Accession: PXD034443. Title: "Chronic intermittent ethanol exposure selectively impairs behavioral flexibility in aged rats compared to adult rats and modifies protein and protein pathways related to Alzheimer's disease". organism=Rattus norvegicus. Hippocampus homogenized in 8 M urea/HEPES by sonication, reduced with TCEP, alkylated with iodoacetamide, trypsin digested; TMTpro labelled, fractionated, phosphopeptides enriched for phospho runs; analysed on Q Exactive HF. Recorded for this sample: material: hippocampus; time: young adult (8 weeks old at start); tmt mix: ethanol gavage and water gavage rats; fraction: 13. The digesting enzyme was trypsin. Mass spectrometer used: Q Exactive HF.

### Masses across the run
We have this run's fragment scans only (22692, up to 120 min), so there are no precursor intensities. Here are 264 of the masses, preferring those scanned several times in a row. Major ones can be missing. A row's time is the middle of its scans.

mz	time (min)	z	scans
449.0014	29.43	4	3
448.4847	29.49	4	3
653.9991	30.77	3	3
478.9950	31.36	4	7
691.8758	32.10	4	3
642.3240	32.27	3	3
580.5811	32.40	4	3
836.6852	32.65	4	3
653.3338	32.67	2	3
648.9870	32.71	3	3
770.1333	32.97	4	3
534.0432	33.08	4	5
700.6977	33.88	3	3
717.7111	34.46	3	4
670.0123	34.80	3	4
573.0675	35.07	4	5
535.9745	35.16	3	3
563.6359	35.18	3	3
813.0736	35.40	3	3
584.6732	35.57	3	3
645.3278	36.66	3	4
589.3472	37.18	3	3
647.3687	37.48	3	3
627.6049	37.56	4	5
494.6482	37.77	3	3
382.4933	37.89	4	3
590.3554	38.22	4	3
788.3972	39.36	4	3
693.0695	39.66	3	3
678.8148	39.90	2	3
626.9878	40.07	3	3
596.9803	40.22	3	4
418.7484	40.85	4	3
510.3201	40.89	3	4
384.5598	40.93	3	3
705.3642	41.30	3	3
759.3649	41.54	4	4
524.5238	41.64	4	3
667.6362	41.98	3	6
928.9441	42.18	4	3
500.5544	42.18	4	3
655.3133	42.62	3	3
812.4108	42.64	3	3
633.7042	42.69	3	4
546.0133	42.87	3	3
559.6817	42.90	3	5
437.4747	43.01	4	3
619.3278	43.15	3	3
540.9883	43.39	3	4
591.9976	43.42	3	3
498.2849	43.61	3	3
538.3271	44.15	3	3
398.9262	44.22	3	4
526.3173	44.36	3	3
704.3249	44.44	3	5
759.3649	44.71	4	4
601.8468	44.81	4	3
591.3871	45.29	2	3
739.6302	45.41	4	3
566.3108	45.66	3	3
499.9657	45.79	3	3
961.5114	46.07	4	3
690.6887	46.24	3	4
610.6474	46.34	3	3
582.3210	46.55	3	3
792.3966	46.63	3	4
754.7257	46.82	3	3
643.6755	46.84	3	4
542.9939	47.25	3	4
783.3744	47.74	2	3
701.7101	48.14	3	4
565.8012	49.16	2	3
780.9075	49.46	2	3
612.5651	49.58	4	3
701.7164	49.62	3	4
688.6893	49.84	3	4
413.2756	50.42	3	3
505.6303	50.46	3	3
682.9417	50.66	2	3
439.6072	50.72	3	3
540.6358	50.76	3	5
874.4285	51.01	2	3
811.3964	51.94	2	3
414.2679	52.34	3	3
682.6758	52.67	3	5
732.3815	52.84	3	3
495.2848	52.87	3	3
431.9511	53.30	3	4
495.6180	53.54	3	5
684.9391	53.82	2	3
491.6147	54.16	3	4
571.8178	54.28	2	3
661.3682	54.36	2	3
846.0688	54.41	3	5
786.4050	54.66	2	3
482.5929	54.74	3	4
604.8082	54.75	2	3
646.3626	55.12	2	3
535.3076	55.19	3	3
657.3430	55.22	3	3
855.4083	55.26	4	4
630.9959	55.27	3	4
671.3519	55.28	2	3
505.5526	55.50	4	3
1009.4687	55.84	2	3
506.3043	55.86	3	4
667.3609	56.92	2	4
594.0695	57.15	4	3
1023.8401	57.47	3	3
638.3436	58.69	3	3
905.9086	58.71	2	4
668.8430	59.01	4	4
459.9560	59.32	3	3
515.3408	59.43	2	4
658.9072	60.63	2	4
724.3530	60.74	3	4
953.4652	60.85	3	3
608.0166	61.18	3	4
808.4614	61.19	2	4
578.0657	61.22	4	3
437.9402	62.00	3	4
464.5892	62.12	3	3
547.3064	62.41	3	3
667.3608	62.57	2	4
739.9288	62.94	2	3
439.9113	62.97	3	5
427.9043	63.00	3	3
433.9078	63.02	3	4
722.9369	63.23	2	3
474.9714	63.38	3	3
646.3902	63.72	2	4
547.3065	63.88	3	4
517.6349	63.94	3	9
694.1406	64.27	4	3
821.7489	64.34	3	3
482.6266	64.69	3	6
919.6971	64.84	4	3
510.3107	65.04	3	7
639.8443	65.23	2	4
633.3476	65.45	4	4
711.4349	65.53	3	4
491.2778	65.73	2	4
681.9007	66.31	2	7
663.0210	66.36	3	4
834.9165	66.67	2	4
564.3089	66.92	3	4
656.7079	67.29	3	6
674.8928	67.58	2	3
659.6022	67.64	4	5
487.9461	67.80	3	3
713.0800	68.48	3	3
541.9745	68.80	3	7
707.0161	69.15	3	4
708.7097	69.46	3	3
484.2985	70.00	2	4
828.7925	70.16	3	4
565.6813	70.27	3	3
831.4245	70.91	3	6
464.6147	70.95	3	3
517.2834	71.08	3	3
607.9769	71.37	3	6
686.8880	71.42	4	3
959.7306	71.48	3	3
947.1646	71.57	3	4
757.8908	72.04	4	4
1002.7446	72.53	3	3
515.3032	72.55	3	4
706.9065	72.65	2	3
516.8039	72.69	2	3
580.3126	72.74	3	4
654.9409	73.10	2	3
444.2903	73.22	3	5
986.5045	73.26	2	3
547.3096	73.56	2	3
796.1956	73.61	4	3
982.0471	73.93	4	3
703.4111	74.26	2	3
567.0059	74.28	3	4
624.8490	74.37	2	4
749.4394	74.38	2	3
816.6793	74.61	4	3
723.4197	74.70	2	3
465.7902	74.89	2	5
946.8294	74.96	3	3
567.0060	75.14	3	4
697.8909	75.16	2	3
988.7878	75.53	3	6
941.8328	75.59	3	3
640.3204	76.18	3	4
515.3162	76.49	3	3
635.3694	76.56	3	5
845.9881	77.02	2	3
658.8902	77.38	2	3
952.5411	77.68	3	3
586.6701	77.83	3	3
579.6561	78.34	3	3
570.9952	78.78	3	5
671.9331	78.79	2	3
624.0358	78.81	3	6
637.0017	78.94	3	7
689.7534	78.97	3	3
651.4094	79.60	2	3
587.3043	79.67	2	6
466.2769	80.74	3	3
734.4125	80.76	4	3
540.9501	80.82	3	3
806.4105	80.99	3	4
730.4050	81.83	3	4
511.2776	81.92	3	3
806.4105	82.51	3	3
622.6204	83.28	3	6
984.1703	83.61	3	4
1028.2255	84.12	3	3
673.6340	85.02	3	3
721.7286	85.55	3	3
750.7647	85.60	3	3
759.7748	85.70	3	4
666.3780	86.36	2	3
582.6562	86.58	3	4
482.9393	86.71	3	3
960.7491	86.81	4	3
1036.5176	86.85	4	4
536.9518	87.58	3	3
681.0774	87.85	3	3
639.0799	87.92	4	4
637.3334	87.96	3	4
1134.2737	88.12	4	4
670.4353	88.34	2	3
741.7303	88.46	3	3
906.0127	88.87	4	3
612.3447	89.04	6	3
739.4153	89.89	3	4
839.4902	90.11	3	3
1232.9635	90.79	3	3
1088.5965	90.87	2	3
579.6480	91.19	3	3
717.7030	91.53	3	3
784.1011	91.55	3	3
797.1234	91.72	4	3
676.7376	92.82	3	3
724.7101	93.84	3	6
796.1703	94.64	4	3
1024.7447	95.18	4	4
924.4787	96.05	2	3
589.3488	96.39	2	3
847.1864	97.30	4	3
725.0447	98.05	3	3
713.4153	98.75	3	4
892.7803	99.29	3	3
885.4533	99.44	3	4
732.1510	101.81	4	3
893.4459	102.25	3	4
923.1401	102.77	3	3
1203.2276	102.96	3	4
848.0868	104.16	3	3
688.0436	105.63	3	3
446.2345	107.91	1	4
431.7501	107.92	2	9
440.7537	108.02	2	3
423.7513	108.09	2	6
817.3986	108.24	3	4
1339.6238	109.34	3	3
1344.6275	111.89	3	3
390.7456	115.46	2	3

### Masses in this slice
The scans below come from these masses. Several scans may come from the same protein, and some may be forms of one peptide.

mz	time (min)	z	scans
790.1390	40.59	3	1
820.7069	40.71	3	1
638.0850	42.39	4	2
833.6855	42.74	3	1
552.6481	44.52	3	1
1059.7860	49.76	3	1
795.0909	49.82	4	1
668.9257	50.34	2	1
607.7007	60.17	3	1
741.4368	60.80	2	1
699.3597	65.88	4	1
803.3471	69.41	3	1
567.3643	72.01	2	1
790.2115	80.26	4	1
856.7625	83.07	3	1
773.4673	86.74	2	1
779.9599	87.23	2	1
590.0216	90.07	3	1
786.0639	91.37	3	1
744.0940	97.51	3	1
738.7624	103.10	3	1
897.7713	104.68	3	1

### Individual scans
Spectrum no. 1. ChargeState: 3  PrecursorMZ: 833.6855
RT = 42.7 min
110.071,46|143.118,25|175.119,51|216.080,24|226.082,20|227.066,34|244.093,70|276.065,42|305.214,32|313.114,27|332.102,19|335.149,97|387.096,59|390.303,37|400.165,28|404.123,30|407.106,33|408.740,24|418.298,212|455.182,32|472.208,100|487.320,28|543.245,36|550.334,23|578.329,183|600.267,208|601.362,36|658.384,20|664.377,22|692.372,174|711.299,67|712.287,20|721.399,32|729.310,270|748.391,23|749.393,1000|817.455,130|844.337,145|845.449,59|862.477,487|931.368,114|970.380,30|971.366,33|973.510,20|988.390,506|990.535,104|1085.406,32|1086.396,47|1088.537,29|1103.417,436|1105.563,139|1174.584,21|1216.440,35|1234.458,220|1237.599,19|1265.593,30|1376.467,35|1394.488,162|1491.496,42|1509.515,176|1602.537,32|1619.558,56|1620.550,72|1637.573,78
Interpretation: [+304.2071]-LC[+57.0215]NGIQDC[+57.0215]MDGSDEGAHC[+57.0215]R (prob. 0.99)
Peak assignments:
* 110.071 = imm. H
* 175.119 = y1
* 244.093 = int QD
* 276.065 = int DC[+57.0215]
* 305.214 = tag ion
* 332.102 = int C[+57.0215]NG
* 335.149 = y2
* 390.303 = a1
* 404.123 = int QDC[+57.0215]
* 407.106 = int DC[+57.0215]M
* 418.298 = b1
* 455.182 = y3-NH3
* 472.208 = y3
* 543.245 = y4
* 550.334 = a2
* 578.329 = b2
* 600.267 = y5
* 664.377 = a3
* 692.372 = b3
* 711.299 = y6-H2O
* 712.287 = y6-NH3
* 721.399 = a4
* 729.310 = y6
* 749.393 = b4
* 844.337 = y7
* 845.449 = b5-NH3
* 862.477 = b5
* 931.368 = y8
* 970.380 = y9-H2O
* 971.366 = y9-NH3
* 973.510 = b6-NH3
* 988.390 = y9
* 990.535 = b6
* 1085.406 = y10-H2O
* 1086.396 = y10-NH3
* 1088.537 = b7-NH3
* 1103.417 = y10
* 1105.563 = b7
* 1216.440 = y11-H2O
* 1234.458 = y11
* 1237.599 = a8
* 1265.593 = b8
* 1376.467 = y12-H2O
* 1394.488 = y12
* 1491.496 = y13-H2O
* 1509.515 = y13
* 1619.558 = y14-H2O
* 1620.550 = y14-NH3
* 1637.573 = y14

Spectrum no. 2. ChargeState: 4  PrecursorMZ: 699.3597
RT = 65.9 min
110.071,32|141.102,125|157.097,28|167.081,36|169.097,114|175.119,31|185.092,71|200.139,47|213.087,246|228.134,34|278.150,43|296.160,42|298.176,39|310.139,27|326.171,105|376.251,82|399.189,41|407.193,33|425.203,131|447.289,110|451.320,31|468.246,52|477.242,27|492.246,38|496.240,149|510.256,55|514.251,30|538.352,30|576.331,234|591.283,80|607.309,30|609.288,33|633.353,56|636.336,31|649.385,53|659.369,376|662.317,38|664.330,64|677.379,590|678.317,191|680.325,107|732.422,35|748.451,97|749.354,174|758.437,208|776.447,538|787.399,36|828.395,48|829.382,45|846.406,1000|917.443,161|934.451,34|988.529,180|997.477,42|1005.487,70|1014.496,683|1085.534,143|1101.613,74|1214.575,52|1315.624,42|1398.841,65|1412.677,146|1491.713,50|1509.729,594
Interpretation: [+304.2071]-AAETVPDLPSPPTEAPAPASNTSNR (prob. 0.99)
Peak assignments:
* 141.102 = int AP-CO
* 157.097 = int PS-CO
* 167.081 = int PS-H2O
* 169.097 = int AP
* 175.119 = y1
* 185.092 = int PS
* 213.087 = int PD
* 278.150 = int PPT-H2O
* 296.160 = int PPT
* 298.176 = int TVP
* 326.171 = int PDL
* 376.251 = b1
* 399.189 = int PTEA
* 425.203 = int PPTE
* 447.289 = b2
* 477.242 = y4
* 496.240 = int PPTEA
* 510.256 = int PDLPS
* 576.331 = b3
* 591.283 = y5
* 607.309 = int PDLPSP
* 609.288 = int PSPPTE
* 649.385 = a4
* 659.369 = b4-H2O
* 677.379 = b4
* 678.317 = y6
* 748.451 = a5
* 749.354 = y7
* 758.437 = b5-H2O
* 776.447 = b5
* 828.395 = y8-H2O
* 829.382 = y8-NH3
* 846.406 = y8
* 917.443 = y9
* 988.529 = b7
* 997.477 = y10-NH3
* 1014.496 = y10
* 1085.534 = y11
* 1101.613 = b8
* 1214.575 = y12
* 1315.624 = y13
* 1412.677 = y14
* 1491.713 = y15-H2O
* 1509.729 = y15

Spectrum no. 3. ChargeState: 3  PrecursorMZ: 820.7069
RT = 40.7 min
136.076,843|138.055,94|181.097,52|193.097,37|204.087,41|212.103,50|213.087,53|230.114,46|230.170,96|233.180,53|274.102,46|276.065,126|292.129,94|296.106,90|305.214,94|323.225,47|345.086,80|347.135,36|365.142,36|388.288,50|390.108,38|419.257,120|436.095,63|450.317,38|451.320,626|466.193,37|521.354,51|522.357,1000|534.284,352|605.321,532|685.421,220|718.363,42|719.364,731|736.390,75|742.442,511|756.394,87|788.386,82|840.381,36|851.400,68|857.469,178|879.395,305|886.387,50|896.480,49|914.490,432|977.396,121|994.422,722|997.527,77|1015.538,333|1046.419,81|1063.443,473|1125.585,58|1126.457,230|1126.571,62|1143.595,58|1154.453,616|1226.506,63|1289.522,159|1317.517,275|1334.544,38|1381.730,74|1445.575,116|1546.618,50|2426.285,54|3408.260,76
Interpretation: [+304.2071]-NDANC[+57.0215]DC[+57.0215]YQTGDGYAK[+304.2071] (prob. 0.99)
Peak assignments:
* 136.076 = imm. Y
* 212.103 = int QT-H2O
* 230.114 = int QT
* 274.102 = int TGD
* 276.065 = int C[+57.0215]D
* 292.129 = int YQ
* 305.214 = tag ion
* 390.108 = int NC[+57.0215]D
* 419.257 = b1
* 436.095 = int C[+57.0215]DC[+57.0215]
* 451.320 = y1
* 522.357 = y2
* 534.284 = b2
* 605.321 = b3
* 685.421 = y3
* 719.364 = b4
* 742.442 = y4
* 851.400 = a5
* 857.469 = y5
* 879.395 = b5
* 896.480 = y6-H2O
* 914.490 = y6
* 977.396 = b6-NH3
* 994.422 = b6
* 997.527 = y7-H2O
* 1015.538 = y7
* 1125.585 = y8-H2O
* 1126.457 = a7
* 1126.571 = y8-NH3
* 1143.595 = y8
* 1154.453 = b7
* 1289.522 = a8
* 1317.517 = b8
* 1445.575 = b9
* 1546.618 = b10

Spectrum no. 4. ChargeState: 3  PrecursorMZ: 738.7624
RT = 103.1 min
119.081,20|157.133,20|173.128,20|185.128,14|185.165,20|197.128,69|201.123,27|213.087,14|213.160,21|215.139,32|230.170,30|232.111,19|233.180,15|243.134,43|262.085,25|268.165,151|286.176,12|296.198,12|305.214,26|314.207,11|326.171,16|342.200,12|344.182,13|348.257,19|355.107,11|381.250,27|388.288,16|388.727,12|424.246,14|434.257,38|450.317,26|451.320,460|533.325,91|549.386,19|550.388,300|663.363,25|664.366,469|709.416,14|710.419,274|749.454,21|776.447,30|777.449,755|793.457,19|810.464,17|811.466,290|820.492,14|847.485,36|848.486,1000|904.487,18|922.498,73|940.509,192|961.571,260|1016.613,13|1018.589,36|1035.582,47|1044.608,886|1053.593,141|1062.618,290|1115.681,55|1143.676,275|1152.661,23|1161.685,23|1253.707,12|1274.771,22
Interpretation: [+304.2071]-EVMLALTVLETC[+57.0215]VK[+304.2071] (prob. 0.99)
Peak assignments:
* 157.133 = int LA-CO
* 173.128 = int TV-CO
* 185.128 = int LA
* 185.165 = int VL-CO
* 197.128 = int LT-H2O
* 201.123 = int TV
* 213.160 = int VL
* 215.139 = int LT
* 243.134 = int LE
* 262.085 = int TC[+57.0215]
* 268.165 = int ALT-H2O
* 286.176 = int ALT
* 296.198 = int LTV-H2O
* 305.214 = tag ion
* 314.207 = int LTV
* 326.171 = int LET-H2O
* 342.200 = int VLE
* 344.182 = int LET
* 434.257 = b1
* 451.320 = y1
* 533.325 = b2
* 550.388 = y2
* 664.366 = b3
* 710.419 = y3
* 749.454 = a4
* 777.449 = b4
* 793.457 = y4-H2O
* 811.466 = y4
* 820.492 = a5
* 848.486 = b5
* 922.498 = y5-H2O
* 940.509 = y5
* 961.571 = b6
* 1035.582 = y6-H2O
* 1044.608 = b7-H2O
* 1053.593 = y6
* 1062.618 = b7
* 1143.676 = b8-H2O
* 1152.661 = y7
* 1161.685 = b8
* 1253.707 = y8
* 1274.771 = b9

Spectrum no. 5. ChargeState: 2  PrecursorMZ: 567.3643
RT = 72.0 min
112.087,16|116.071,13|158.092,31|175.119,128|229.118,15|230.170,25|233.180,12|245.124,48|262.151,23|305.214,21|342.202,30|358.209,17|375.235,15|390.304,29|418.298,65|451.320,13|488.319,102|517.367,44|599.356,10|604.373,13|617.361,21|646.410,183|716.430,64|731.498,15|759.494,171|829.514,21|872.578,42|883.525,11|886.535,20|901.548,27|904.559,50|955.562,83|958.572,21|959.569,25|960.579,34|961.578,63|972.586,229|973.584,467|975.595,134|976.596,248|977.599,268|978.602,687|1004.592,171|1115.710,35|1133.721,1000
Interpretation: [+304.2071]-IVELISR (prob. 0.90) / [+304.2071]-LVELLSR (prob. 0.05)
Peak assignments, taking the likeliest candidate:
* 112.087 = imm. R-NH3
* 158.092 = y1-NH3
* 175.119 = y1
* 245.124 = y2-NH3
* 262.151 = y2
* 305.214 = tag ion
* 342.202 = int VEL
* 358.209 = y3-NH3
* 375.235 = y3
* 390.304 = a1
* 418.298 = b1
* 488.319 = y4
* 517.367 = b2
* 599.356 = y5-H2O
* 617.361 = y5
* 646.410 = b3
* 716.430 = y6
* 731.498 = a4
* 759.494 = b4
* 872.578 = b5
* 1133.721 = prec

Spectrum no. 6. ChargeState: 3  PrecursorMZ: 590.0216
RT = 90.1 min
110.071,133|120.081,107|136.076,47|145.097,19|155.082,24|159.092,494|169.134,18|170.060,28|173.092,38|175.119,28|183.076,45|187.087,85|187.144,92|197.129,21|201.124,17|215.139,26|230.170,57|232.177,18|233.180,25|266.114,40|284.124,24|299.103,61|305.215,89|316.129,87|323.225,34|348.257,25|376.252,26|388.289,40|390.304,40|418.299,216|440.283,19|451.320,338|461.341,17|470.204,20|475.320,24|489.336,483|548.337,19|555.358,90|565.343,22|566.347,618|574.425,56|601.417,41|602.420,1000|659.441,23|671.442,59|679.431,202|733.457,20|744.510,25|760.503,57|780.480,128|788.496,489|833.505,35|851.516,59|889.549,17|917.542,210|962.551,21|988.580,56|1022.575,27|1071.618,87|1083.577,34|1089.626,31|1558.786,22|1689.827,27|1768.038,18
Interpretation: [+304.2071]-LAIWEATLDK[+304.2071] (prob. 0.99)
Peak assignments:
* 145.097 = int AT-CO
* 155.082 = int AT-H2O
* 159.092 = imm. W
* 173.092 = int AT
* 187.144 = int TL-CO
* 197.129 = int TL-H2O
* 215.139 = int TL
* 305.215 = tag ion
* 316.129 = int WE
* 390.304 = a1
* 418.299 = b1
* 451.320 = y1
* 461.341 = a2
* 489.336 = b2
* 548.337 = y2-H2O
* 566.347 = y2
* 574.425 = a3
* 602.420 = b3
* 679.431 = y3
* 760.503 = a4
* 780.480 = y4
* 788.496 = b4
* 833.505 = y5-H2O
* 851.516 = y5
* 889.549 = a5
* 917.542 = b5
* 962.551 = y6-H2O
* 988.580 = b6
* 1071.618 = b7-H2O
* 1089.626 = b7

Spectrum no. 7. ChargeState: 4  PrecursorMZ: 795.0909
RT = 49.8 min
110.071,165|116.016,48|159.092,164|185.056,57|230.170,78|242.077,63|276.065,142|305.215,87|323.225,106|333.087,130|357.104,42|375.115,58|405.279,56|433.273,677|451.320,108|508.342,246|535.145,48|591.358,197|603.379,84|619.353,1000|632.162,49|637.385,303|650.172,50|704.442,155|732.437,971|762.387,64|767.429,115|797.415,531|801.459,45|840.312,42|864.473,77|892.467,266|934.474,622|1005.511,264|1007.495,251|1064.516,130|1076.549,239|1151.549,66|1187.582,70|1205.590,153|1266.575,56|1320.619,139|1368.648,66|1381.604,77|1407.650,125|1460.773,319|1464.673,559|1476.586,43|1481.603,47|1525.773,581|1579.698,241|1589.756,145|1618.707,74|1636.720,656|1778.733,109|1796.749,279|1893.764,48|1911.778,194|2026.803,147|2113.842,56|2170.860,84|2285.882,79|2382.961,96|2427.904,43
Interpretation: [+304.2071]-QWLC[+57.0215]DGSDDC[+57.0215]GDGSDEAAHC[+57.0215]EGK[+304.2071] (prob. 0.99)
Peak assignments:
* 110.071 = imm. H
* 159.092 = imm. W
* 276.065 = int C[+57.0215]D
* 305.215 = tag ion
* 333.087 = int C[+57.0215]DG
* 375.115 = int DGSD
* 405.279 = a1
* 433.273 = b1
* 451.320 = y1
* 508.342 = y2
* 591.358 = a2
* 619.353 = b2
* 637.385 = y3
* 704.442 = a3
* 732.437 = b3
* 797.415 = y4
* 864.473 = a4
* 892.467 = b4
* 934.474 = y5
* 1005.511 = y6
* 1007.495 = b5
* 1064.516 = b6
* 1076.549 = y7
* 1151.549 = b7
* 1187.582 = y8-H2O
* 1205.590 = y8
* 1266.575 = b8
* 1320.619 = y9
* 1381.604 = b9
* 1407.650 = y10
* 1464.673 = y11
* 1579.698 = y12
* 1618.707 = y13-H2O
* 1636.720 = y13
* 1778.733 = y14-H2O
* 1796.749 = y14
* 1893.764 = y15-H2O
* 1911.778 = y15
* 2026.803 = y16
* 2113.842 = y17
* 2170.860 = y18
* 2285.882 = y19
* 2427.904 = y20-H2O

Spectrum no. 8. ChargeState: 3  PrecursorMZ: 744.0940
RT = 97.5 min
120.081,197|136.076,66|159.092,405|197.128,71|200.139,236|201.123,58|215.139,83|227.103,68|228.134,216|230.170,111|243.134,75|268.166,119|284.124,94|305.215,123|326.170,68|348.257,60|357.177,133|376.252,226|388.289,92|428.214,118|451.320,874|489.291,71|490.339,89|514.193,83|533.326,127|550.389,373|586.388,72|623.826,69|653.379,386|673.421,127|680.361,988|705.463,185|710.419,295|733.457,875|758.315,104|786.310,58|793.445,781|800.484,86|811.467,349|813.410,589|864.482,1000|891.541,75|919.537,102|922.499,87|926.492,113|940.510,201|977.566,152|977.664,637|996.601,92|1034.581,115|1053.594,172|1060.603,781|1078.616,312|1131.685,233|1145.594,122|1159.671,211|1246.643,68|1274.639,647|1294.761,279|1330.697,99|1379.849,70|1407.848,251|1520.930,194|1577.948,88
Compared with scan 4, the neutral mass is about 15.99 Da heavier. Recurring here: scan 4's b2, y1, y2, y3, y4, y5 and y6. Shifted by that mass: that scan's b3 to 680.361, b4 to 793.445, b5 to 864.482, b6 to 977.566, b7 to 1078.616.
Interpretation: [+304.2071]-EVM[+15.9949]LALTVLETC[+57.0215]VK[+304.2071] (prob. 0.99)
Peak assignments:
* 197.128 = int LT-H2O
* 201.123 = int TV
* 215.139 = int LT
* 243.134 = int LE
* 305.215 = tag ion
* 451.320 = y1
* 533.326 = b2
* 550.389 = y2
* 680.361 = b3
* 710.419 = y3
* 793.445 = b4
* 800.484 = b5-CH4SO
* 811.467 = y4
* 864.482 = b5
* 922.499 = y5-H2O
* 940.510 = y5
* 977.566 = b6
* 1053.594 = y6
* 1060.603 = b7-H2O
* 1078.616 = b7
* 1159.671 = b8-H2O

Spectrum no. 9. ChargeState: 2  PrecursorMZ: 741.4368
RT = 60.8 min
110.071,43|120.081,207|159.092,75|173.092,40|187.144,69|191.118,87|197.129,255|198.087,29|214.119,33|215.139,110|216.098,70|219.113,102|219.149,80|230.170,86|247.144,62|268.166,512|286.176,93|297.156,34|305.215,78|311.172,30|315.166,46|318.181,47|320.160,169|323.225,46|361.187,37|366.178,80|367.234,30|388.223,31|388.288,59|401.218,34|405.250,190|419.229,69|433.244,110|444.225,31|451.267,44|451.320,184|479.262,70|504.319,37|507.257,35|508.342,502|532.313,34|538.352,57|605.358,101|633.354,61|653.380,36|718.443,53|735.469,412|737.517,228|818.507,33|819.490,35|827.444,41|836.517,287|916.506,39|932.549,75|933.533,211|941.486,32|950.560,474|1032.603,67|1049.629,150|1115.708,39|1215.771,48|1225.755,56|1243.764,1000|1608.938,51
Interpretation: LTAFVNTLNGK[+304.2071] (prob. 0.99)
Peak assignments:
* 120.081 = imm. F
* 173.092 = int TA
* 187.144 = a2
* 191.118 = int AF-CO
* 197.129 = b2-H2O
* 198.087 = int NT-H2O
* 214.119 = int VN
* 215.139 = b2
* 216.098 = int NT
* 219.113 = int AF
* 219.149 = int FV-CO
* 247.144 = int FV
* 268.166 = b3-H2O
* 286.176 = b3
* 297.156 = int VNT-H2O
* 305.215 = tag ion
* 315.166 = int VNT
* 318.181 = int AFV
* 320.160 = int TAF
* 361.187 = int FVN
* 405.250 = a4
* 419.229 = int TAFV
* 433.244 = b4
* 451.320 = y1
* 504.319 = a5
* 508.342 = y2
* 532.313 = b5
* 605.358 = y3-NH3
* 718.443 = y4-NH3
* 735.469 = y4
* 818.507 = y5-H2O
* 819.490 = y5-NH3
* 836.517 = y5
* 932.549 = y6-H2O
* 933.533 = y6-NH3
* 950.560 = y6
* 1032.603 = y7-NH3
* 1049.629 = y7

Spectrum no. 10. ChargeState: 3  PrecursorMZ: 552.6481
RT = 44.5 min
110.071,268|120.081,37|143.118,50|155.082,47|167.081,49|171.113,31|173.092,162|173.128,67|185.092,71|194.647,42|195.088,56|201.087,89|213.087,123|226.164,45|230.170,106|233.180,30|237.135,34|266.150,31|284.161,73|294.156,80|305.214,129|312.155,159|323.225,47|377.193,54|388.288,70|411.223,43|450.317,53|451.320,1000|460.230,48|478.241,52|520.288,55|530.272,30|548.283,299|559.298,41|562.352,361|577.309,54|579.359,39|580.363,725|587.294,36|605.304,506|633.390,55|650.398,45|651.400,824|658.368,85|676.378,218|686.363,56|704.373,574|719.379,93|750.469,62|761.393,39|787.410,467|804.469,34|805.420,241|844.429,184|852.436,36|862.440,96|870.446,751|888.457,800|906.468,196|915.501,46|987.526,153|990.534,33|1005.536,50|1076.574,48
Interpretation: [+304.2071]-MS[-18.0106]AQTSLAEK[+304.2071] (prob. 0.80)
Peak assignments:
* 173.092 = int AE-CO
* 201.087 = int AE
* 226.164 = y1++
* 305.214 = tag ion
* 451.320 = y1
* 562.352 = y2-H2O
* 580.363 = y2
* 633.390 = y3-H2O
* 651.400 = y3
* 676.378 = a4
* 686.363 = b4-H2O
* 704.373 = b4
* 787.410 = b5-H2O
* 805.420 = b5
* 987.526 = b7-H2O
* 1005.536 = b7
* 1076.574 = b8

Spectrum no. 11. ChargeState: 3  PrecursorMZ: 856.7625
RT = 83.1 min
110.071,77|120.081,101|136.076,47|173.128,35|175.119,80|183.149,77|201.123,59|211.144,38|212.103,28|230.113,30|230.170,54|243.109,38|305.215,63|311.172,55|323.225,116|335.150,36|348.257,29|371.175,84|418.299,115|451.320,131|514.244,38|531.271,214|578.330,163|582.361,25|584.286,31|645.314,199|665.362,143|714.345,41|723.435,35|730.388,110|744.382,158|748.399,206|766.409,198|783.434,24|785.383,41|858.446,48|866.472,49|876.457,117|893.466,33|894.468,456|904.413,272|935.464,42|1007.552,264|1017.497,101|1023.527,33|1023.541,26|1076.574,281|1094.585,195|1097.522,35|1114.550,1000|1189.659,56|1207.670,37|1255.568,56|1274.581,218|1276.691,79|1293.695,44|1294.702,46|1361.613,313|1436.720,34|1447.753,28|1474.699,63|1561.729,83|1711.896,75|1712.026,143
Interpretation: [+304.2071]-LC[+57.0215]STQLSLSC[+57.0215]PLC[+57.0215]VNPVC[+57.0215]R (prob. 0.99)
Peak assignments:
* 173.128 = int LS-CO
* 175.119 = y1
* 183.149 = int PL-CO
* 201.123 = int LS
* 211.144 = int PL
* 212.103 = int NP
* 230.113 = int TQ
* 305.215 = tag ion
* 311.172 = int VNP
* 335.150 = y2
* 371.175 = int C[+57.0215]PL
* 418.299 = b1
* 514.244 = y4-NH3
* 531.271 = y4
* 578.330 = b2
* 584.286 = int PLC[+57.0215]VN
* 645.314 = y5
* 665.362 = b3
* 744.382 = y6
* 748.399 = b4-H2O
* 766.409 = b4
* 866.472 = a5
* 876.457 = b5-H2O
* 894.468 = b5
* 904.413 = y7
* 1007.552 = b6
* 1017.497 = y8
* 1076.574 = b7-H2O
* 1094.585 = b7
* 1097.522 = y9-NH3
* 1114.550 = y9
* 1189.659 = b8-H2O
* 1207.670 = b8
* 1274.581 = y10
* 1276.691 = b9-H2O
* 1294.702 = b9
* 1361.613 = y11
* 1436.720 = b10-H2O
* 1474.699 = y12
* 1561.729 = y13

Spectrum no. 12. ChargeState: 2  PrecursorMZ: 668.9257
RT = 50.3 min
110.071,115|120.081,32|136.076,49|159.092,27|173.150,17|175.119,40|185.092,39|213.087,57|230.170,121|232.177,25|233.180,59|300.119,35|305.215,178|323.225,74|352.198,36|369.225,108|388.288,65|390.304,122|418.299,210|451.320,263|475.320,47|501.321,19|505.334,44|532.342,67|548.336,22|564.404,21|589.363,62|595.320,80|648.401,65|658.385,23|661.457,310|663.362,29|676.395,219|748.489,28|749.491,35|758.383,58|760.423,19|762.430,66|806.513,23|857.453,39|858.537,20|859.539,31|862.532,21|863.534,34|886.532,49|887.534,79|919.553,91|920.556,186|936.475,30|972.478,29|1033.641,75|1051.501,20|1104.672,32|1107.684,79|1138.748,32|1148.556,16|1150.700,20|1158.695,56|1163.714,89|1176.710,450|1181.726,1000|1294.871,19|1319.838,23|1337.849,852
Interpretation: [+304.2071]-IGGGSPIK[+304.2071] (prob. 0.99)
Peak assignments:
* 305.215 = tag ion
* 390.304 = a1
* 418.299 = b1
* 451.320 = y1
* 475.320 = b2
* 532.342 = b3
* 564.404 = y2
* 589.363 = b4
* 648.401 = a5
* 658.385 = b5-H2O
* 661.457 = y3
* 676.395 = b5
* 748.489 = y4
* 858.537 = a7
* 862.532 = y6
* 886.532 = b7
* 919.553 = y7

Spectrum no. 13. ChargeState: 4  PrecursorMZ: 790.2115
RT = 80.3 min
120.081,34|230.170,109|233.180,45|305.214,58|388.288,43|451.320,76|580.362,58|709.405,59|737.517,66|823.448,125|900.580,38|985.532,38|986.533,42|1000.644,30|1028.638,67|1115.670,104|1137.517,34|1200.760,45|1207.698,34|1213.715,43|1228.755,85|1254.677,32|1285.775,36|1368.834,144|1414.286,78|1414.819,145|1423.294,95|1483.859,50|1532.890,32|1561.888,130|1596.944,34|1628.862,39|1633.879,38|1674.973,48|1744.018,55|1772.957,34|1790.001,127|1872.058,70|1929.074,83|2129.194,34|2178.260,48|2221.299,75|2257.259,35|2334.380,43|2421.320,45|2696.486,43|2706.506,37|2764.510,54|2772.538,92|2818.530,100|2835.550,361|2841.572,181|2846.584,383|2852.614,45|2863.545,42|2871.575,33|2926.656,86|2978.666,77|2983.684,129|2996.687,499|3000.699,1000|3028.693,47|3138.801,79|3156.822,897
Interpretation: [+304.2071]-K[+304.2071]YGASIGEFIDK[+304.2071]LNEEK[+304.2071] (prob. 0.99)
Peak assignments:
* 120.081 = imm. F
* 305.214 = tag ion
* 451.320 = y1
* 580.362 = y2
* 709.405 = y3
* 737.517 = b1
* 823.448 = y4
* 900.580 = b2
* 1000.644 = a4
* 1028.638 = b4
* 1115.670 = b5
* 1200.760 = a6
* 1228.755 = b6
* 1285.775 = b7
* 1368.834 = y6
* 1414.819 = b8
* 1483.859 = y7
* 1561.888 = b9
* 1596.944 = y8
* 1674.973 = b10
* 1744.018 = y9
* 1772.957 = b11-NH3
* 1790.001 = b11
* 2421.320 = y16

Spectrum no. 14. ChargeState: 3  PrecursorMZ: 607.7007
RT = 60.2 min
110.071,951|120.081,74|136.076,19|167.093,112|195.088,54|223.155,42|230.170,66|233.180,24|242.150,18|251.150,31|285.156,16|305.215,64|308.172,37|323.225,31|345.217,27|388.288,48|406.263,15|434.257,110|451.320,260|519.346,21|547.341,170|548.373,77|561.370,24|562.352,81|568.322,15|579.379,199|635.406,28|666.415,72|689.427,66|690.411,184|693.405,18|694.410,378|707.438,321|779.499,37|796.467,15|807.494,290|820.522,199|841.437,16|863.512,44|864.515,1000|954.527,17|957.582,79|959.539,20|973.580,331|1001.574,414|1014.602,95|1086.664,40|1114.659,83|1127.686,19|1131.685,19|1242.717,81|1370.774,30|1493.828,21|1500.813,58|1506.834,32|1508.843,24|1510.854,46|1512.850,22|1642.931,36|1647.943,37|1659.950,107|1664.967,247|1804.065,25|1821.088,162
Interpretation: [+304.2071]-ELFLGHIQQK[+304.2071] (prob. 0.99)
Peak assignments:
* 110.071 = imm. H
* 120.081 = imm. F
* 167.093 = int GH-CO
* 195.088 = int GH
* 223.155 = int HI-CO
* 242.150 = int IQ
* 251.150 = int HI
* 305.215 = tag ion
* 308.172 = int LGH
* 406.263 = a1
* 434.257 = b1
* 451.320 = y1
* 519.346 = a2
* 547.341 = b2
* 561.370 = y2-H2O
* 562.352 = y2-NH3
* 579.379 = y2
* 666.415 = a3
* 689.427 = y3-H2O
* 690.411 = y3-NH3
* 694.410 = b3
* 707.438 = y3
* 779.499 = a4
* 807.494 = b4
* 820.522 = y4
* 864.515 = b5
* 957.582 = y5
* 973.580 = a6
* 1001.574 = b6
* 1014.602 = y6
* 1086.664 = a7
* 1114.659 = b7
* 1127.686 = y7
* 1242.717 = b8
* 1370.774 = b9
* 1821.088 = prec

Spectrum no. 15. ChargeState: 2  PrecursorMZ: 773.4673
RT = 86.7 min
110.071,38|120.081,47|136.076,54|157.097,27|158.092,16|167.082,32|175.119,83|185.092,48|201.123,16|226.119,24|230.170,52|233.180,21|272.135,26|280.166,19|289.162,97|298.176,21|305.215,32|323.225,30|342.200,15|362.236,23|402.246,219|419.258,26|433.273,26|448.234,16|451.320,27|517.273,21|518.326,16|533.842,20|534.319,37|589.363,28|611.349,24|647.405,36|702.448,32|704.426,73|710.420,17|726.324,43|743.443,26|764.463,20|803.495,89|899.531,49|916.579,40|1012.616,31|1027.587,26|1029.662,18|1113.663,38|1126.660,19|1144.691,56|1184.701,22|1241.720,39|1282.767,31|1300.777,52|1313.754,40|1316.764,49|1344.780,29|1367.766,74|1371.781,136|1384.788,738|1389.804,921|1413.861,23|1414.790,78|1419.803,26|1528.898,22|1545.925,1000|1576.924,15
Interpretation: [+304.2071]-GATIGVLLDLNR (prob. 0.99)
Peak assignments:
* 158.092 = y1-NH3
* 175.119 = y1
* 272.135 = y2-NH3
* 289.162 = y2
* 305.215 = tag ion
* 342.200 = int LLD
* 362.236 = b1
* 402.246 = y3
* 433.273 = b2
* 517.273 = y4
* 534.319 = b3
* 647.405 = b4
* 704.426 = b5
* 743.443 = y6
* 764.463 = prec-H2O++
* 803.495 = b6
* 899.531 = y8
* 916.579 = b7
* 1012.616 = y9
* 1029.662 = b8
* 1113.663 = y10
* 1144.691 = b9
* 1184.701 = y11
* 1545.925 = prec

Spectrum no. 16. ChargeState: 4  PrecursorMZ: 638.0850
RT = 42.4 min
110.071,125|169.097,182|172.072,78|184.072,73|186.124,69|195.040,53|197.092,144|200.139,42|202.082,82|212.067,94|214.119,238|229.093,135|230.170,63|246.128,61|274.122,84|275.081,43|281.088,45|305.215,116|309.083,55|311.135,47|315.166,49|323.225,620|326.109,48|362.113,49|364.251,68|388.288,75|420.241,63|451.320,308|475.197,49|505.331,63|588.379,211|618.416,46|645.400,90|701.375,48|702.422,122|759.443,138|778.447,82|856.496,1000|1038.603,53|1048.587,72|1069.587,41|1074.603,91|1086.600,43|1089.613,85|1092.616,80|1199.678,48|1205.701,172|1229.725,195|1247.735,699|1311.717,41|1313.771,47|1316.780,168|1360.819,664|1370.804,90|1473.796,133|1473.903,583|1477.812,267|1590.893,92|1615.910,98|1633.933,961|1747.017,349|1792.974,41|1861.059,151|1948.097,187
Interpretation: [+304.2071]-VNNGGC[+57.0215]SNLC[+57.0215]LLSPGGGHK[+304.2071] (prob. 0.90)
Peak assignments:
* 110.071 = imm. H
* 172.072 = int GGG
* 229.093 = int NGG
* 275.081 = int GGC[+57.0215]
* 305.215 = tag ion
* 315.166 = int SNL
* 362.113 = int C[+57.0215]SN
* 420.241 = y6-NH3++
* 451.320 = y1
* 475.197 = int C[+57.0215]SNL
* 588.379 = y2
* 645.400 = y3
* 702.422 = y4
* 759.443 = y5
* 856.496 = y6
* 1038.603 = y8-H2O
* 1311.717 = y10-H2O

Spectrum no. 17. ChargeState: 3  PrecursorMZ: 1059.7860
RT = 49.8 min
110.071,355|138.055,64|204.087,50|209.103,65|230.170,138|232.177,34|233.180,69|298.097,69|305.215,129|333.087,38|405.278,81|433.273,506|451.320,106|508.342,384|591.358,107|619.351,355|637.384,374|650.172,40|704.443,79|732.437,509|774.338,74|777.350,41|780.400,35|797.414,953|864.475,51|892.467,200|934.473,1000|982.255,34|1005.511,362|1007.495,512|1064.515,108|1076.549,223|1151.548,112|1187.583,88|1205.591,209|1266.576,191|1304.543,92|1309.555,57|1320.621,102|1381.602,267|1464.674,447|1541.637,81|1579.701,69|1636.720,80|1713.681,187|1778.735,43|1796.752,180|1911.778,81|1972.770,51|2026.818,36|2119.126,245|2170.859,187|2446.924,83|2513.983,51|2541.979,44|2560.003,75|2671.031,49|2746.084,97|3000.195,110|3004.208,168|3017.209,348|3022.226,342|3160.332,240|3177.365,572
The same neutral mass as scan 7, in a different charge state and at about the same time. The peaks in common include that scan's y9, y11, y12, y13, y14, y15, y16 and y18.
Interpretation: [+304.2071]-QWLC[+57.0215]DGSDDC[+57.0215]GDGSDEAAHC[+57.0215]EGK[+304.2071] (prob. 0.99)
Peak assignments:
* 110.071 = imm. H
* 209.103 = int AH
* 298.097 = int HC[+57.0215]
* 305.215 = tag ion
* 333.087 = int C[+57.0215]DG
* 405.278 = a1
* 433.273 = b1
* 451.320 = y1
* 508.342 = y2
* 591.358 = a2
* 619.351 = b2
* 637.384 = y3
* 704.443 = a3
* 732.437 = b3
* 797.414 = y4
* 864.475 = a4
* 892.467 = b4
* 934.473 = y5
* 1005.511 = y6
* 1007.495 = b5
* 1064.515 = b6
* 1076.549 = y7
* 1151.548 = b7
* 1187.583 = y8-H2O
* 1205.591 = y8
* 1266.576 = b8
* 1320.621 = y9
* 1381.602 = b9
* 1464.674 = y11
* 1541.637 = b10
* 1579.701 = y12
* 1636.720 = y13
* 1713.681 = b12
* 1778.735 = y14-H2O
* 1796.752 = y14
* 1911.778 = y15
* 1972.770 = b15
* 2026.818 = y16
* 2170.859 = y18
* 2541.979 = y21-NH3
* 3177.365 = prec

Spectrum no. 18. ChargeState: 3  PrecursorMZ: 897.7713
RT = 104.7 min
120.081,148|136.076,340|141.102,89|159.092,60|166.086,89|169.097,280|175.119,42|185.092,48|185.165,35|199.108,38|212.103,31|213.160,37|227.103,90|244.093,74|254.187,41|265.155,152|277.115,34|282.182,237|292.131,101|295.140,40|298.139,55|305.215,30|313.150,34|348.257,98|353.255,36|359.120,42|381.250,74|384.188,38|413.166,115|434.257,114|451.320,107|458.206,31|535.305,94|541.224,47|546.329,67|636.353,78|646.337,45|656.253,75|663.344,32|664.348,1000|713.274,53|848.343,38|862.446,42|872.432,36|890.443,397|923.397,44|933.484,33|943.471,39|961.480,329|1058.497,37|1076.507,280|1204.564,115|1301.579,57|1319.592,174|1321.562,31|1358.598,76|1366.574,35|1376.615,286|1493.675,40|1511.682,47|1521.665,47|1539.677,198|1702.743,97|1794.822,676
Interpretation: [+304.2071]-ETEPEADQDGYYQTTLPAIVF (prob. 0.99)
Peak assignments:
* 120.081 = imm. F
* 136.076 = imm. Y
* 141.102 = int PA-CO
* 166.086 = y1
* 169.097 = int PA
* 185.165 = int IV-CO
* 199.108 = int EP-CO
* 213.160 = int IV
* 227.103 = int EP
* 244.093 = int DQ
* 265.155 = y2
* 282.182 = int LPA
* 292.131 = int YQ
* 298.139 = int PEA
* 305.215 = tag ion
* 359.120 = int DQD
* 381.250 = int PAIV
* 413.166 = int PEAD
* 434.257 = b1
* 535.305 = b2
* 541.224 = int PEADQ
* 546.329 = y5
* 636.353 = a3
* 646.337 = b3-H2O
* 656.253 = int PEADQD
* 664.348 = b3
* 862.446 = a5
* 872.432 = b5-H2O
* 890.443 = b5
* 933.484 = a6
* 943.471 = b6-H2O
* 961.480 = b6
* 1058.497 = b7-H2O
* 1076.507 = b7
* 1204.564 = b8
* 1301.579 = b9-H2O
* 1319.592 = b9
* 1358.598 = b10-H2O
* 1376.615 = b10
* 1511.682 = a11
* 1521.665 = b11-H2O
* 1539.677 = b11
* 1702.743 = b12

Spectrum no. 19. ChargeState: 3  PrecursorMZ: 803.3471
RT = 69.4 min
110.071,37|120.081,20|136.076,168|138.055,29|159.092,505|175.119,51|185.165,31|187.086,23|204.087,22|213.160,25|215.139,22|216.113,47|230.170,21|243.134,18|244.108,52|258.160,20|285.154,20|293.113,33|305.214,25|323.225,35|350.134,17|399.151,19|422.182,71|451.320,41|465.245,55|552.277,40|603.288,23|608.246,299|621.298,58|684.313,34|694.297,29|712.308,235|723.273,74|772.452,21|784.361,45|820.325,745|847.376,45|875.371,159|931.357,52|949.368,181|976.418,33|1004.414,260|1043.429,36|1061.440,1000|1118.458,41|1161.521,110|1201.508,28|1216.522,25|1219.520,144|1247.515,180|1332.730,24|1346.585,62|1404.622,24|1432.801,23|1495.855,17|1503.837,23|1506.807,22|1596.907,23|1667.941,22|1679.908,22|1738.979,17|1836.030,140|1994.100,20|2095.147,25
Interpretation: [+304.2071]-C[+57.0215]SC[+57.0215]YEGWVLEPDGESC[+57.0215]R (prob. 0.99)
Peak assignments:
* 136.076 = imm. Y
* 159.092 = imm. W
* 175.119 = y1
* 185.165 = int VL-CO
* 213.160 = int VL
* 215.139 = int LE-CO
* 216.113 = int GW-CO
* 243.134 = int LE
* 244.108 = int GW
* 293.113 = int YE
* 305.214 = tag ion
* 350.134 = int YEG
* 399.151 = int EPDG
* 422.182 = y3
* 465.245 = b1
* 552.277 = b2
* 608.246 = y5
* 684.313 = a3
* 694.297 = b3-H2O
* 712.308 = b3
* 723.273 = y6
* 820.325 = y7
* 847.376 = a4
* 875.371 = b4
* 931.357 = y8-H2O
* 949.368 = y8
* 976.418 = a5
* 1004.414 = b5
* 1043.429 = b6-H2O
* 1061.440 = b6
* 1161.521 = y10
* 1219.520 = a7
* 1247.515 = b7
* 1346.585 = b8
* 1404.622 = y12

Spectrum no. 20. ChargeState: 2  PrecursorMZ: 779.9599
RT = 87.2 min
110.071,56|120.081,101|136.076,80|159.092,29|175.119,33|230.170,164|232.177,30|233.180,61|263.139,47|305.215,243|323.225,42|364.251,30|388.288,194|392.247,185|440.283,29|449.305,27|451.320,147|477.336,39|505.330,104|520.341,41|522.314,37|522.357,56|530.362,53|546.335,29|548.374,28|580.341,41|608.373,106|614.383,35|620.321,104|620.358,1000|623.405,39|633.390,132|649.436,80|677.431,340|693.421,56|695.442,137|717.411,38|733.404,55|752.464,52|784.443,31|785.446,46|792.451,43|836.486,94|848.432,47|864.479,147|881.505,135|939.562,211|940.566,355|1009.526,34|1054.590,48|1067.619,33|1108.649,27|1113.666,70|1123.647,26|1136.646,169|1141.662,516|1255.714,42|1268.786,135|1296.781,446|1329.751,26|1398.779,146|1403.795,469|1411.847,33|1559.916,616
Interpretation: [+304.2071]-SLDPFK[+304.2071]PF (prob. 0.98)
Peak assignments:
* 120.081 = imm. F
* 263.139 = y2
* 305.215 = tag ion
* 364.251 = a1
* 392.247 = b1
* 477.336 = a2
* 505.330 = b2
* 620.358 = b3
* 677.431 = y3-H2O
* 695.442 = y3
* 717.411 = b4
* 836.486 = a5
* 864.479 = b5
* 939.562 = y5
* 1054.590 = y6
* 1268.786 = a6
* 1296.781 = b6

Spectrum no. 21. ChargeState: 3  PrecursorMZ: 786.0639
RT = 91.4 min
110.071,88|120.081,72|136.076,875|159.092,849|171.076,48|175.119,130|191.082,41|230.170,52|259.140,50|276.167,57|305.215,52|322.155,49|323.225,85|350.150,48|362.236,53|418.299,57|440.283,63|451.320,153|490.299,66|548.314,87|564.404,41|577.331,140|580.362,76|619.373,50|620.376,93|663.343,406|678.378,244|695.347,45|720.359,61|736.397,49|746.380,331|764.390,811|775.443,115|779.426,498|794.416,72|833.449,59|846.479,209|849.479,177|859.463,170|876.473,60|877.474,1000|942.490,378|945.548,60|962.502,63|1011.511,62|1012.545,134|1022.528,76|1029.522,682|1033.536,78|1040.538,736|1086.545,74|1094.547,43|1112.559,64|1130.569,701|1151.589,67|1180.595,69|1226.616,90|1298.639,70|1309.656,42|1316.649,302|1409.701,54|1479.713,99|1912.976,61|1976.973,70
Interpretation: [+304.2071]-GWDTLYWTSYTTSTITR (prob. 0.99)
Peak assignments:
* 136.076 = imm. Y
* 159.092 = imm. W
* 175.119 = y1
* 259.140 = y2-NH3
* 276.167 = y2
* 305.215 = tag ion
* 322.155 = int YW-CO
* 350.150 = int YW
* 362.236 = b1
* 490.299 = y4
* 548.314 = b2
* 577.331 = y5
* 663.343 = b3
* 678.378 = y6
* 736.397 = a4
* 746.380 = b4-H2O
* 764.390 = b4
* 779.426 = y7
* 849.479 = a5
* 859.463 = b5-H2O
* 877.474 = b5
* 942.490 = y8
* 1011.511 = y9-H2O
* 1012.545 = a6
* 1022.528 = b6-H2O
* 1029.522 = y9
* 1040.538 = b6
* 1112.559 = y10-H2O
* 1130.569 = y10
* 1226.616 = b7
* 1298.639 = y11-H2O
* 1309.656 = b8-H2O
* 1316.649 = y11
* 1479.713 = y12

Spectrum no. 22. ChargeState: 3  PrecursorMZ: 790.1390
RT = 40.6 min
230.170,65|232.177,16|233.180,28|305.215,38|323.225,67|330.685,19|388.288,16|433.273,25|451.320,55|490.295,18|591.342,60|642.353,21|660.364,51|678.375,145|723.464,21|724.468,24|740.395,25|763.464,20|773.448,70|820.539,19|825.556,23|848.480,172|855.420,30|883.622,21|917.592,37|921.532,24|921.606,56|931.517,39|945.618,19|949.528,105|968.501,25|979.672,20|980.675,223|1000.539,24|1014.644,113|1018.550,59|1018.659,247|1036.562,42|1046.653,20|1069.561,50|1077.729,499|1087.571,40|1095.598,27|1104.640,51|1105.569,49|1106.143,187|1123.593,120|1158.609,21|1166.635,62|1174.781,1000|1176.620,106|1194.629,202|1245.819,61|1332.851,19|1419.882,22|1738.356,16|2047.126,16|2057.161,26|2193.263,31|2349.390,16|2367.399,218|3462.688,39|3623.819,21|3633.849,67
Interpretation: [+304.2071]-GAGTSLGTSSAPPPK[+304.2071]K[+304.2071] (prob. 0.99)
Peak assignments:
* 305.215 = tag ion
* 433.273 = b2
* 451.320 = y1
* 490.295 = b3
* 591.342 = b4
* 660.364 = b5-H2O
* 678.375 = b5
* 724.468 = int PPPK[+304.2071]
* 773.448 = b6-H2O
* 848.480 = b7
* 883.622 = y2
* 921.532 = a8
* 931.517 = b8-H2O
* 949.528 = b8
* 980.675 = y3
* 1018.550 = b9-H2O
* 1036.562 = b9
* 1077.729 = y4
* 1095.598 = a10
* 1123.593 = b10
* 1166.635 = a11
* 1174.781 = y5
* 1176.620 = b11-H2O
* 1194.629 = b11
* 1245.819 = y6
* 1332.851 = y7
* 1419.882 = y8

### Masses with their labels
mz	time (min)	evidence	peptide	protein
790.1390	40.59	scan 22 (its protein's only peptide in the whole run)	[+304.2071]-GAGTSLGTSSAPPPK[+304.2071]K[+304.2071]	Htr1a (rests on one peptide)
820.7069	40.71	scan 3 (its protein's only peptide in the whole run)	[+304.2071]-NDANC[+57.0215]DC[+57.0215]YQTGDGYAK[+304.2071]	Tenm3 (rests on one peptide)
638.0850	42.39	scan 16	[+304.2071]-VNNGGC[+57.0215]SNLC[+57.0215]LLSPGGGHK[+304.2071]	Lrp1
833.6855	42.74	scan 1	[+304.2071]-LC[+57.0215]NGIQDC[+57.0215]MDGSDEGAHC[+57.0215]R	Lrp1
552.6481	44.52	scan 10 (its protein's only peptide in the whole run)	[+304.2071]-MS[-18.0106]AQTSLAEK[+304.2071] (uncertain)	Zfyve1, if the peptide is right (rests on one peptide)
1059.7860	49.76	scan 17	[+304.2071]-QWLC[+57.0215]DGSDDC[+57.0215]GDGSDEAAHC[+57.0215]EGK[+304.2071]	Lrp1
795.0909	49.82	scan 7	[+304.2071]-QWLC[+57.0215]DGSDDC[+57.0215]GDGSDEAAHC[+57.0215]EGK[+304.2071]	Lrp1
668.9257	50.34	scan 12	[+304.2071]-IGGGSPIK[+304.2071]	Fech
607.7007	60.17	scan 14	[+304.2071]-ELFLGHIQQK[+304.2071]	Acad9
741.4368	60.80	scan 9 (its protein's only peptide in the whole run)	LTAFVNTLNGK[+304.2071]	Psmd4 (rests on one peptide)
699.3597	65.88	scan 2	[+304.2071]-AAETVPDLPSPPTEAPAPASNTSNR	Tom1l2
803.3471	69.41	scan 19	[+304.2071]-C[+57.0215]SC[+57.0215]YEGWVLEPDGESC[+57.0215]R	Lrp1
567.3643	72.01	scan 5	[+304.2071]-IVELISR	Tom1l2
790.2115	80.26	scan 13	[+304.2071]-K[+304.2071]YGASIGEFIDK[+304.2071]LNEEK[+304.2071]	Atp5pb
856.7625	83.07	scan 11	[+304.2071]-LC[+57.0215]STQLSLSC[+57.0215]PLC[+57.0215]VNPVC[+57.0215]R	Fech
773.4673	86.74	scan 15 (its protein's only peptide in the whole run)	[+304.2071]-GATIGVLLDLNR	Trim9 (rests on one peptide)
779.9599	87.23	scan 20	[+304.2071]-SLDPFK[+304.2071]PF	Lrp1
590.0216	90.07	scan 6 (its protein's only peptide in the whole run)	[+304.2071]-LAIWEATLDK[+304.2071]	Rmnd1 (rests on one peptide)
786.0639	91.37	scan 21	[+304.2071]-GWDTLYWTSYTTSTITR	Lrp1
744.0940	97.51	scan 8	[+304.2071]-EVM[+15.9949]LALTVLETC[+57.0215]VK[+304.2071]	Tom1l2
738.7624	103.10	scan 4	[+304.2071]-EVMLALTVLETC[+57.0215]VK[+304.2071]	Tom1l2
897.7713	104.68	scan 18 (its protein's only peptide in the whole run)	[+304.2071]-ETEPEADQDGYYQTTLPAIVF	Exoc3 (rests on one peptide)

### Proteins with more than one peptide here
- Scans 1, 7, 16, 17, 19, 20 and 21: 6 peptides of Prolow-density lipoprotein receptor-related protein 1 (Lrp1, G3V928). These scans cover residues 92-110, 1247-1271, 2294-2310, 2751-2773 and 3297-3315 of its 4545 residues.
- Scans 2, 4, 5 and 8: 3 peptides of Target of myb1 like 2 membrane trafficking protein (Tom1l2, A0A8I5ZP70). These scans cover residues 66-79, 272-278 and 491-515 of its 528 residues.
- Scans 11 and 12: 2 peptides of Ferrochelatase (Fech, A0A8I6GEM4). These scans cover residues 156-163 and 424-442 of its 453 residues.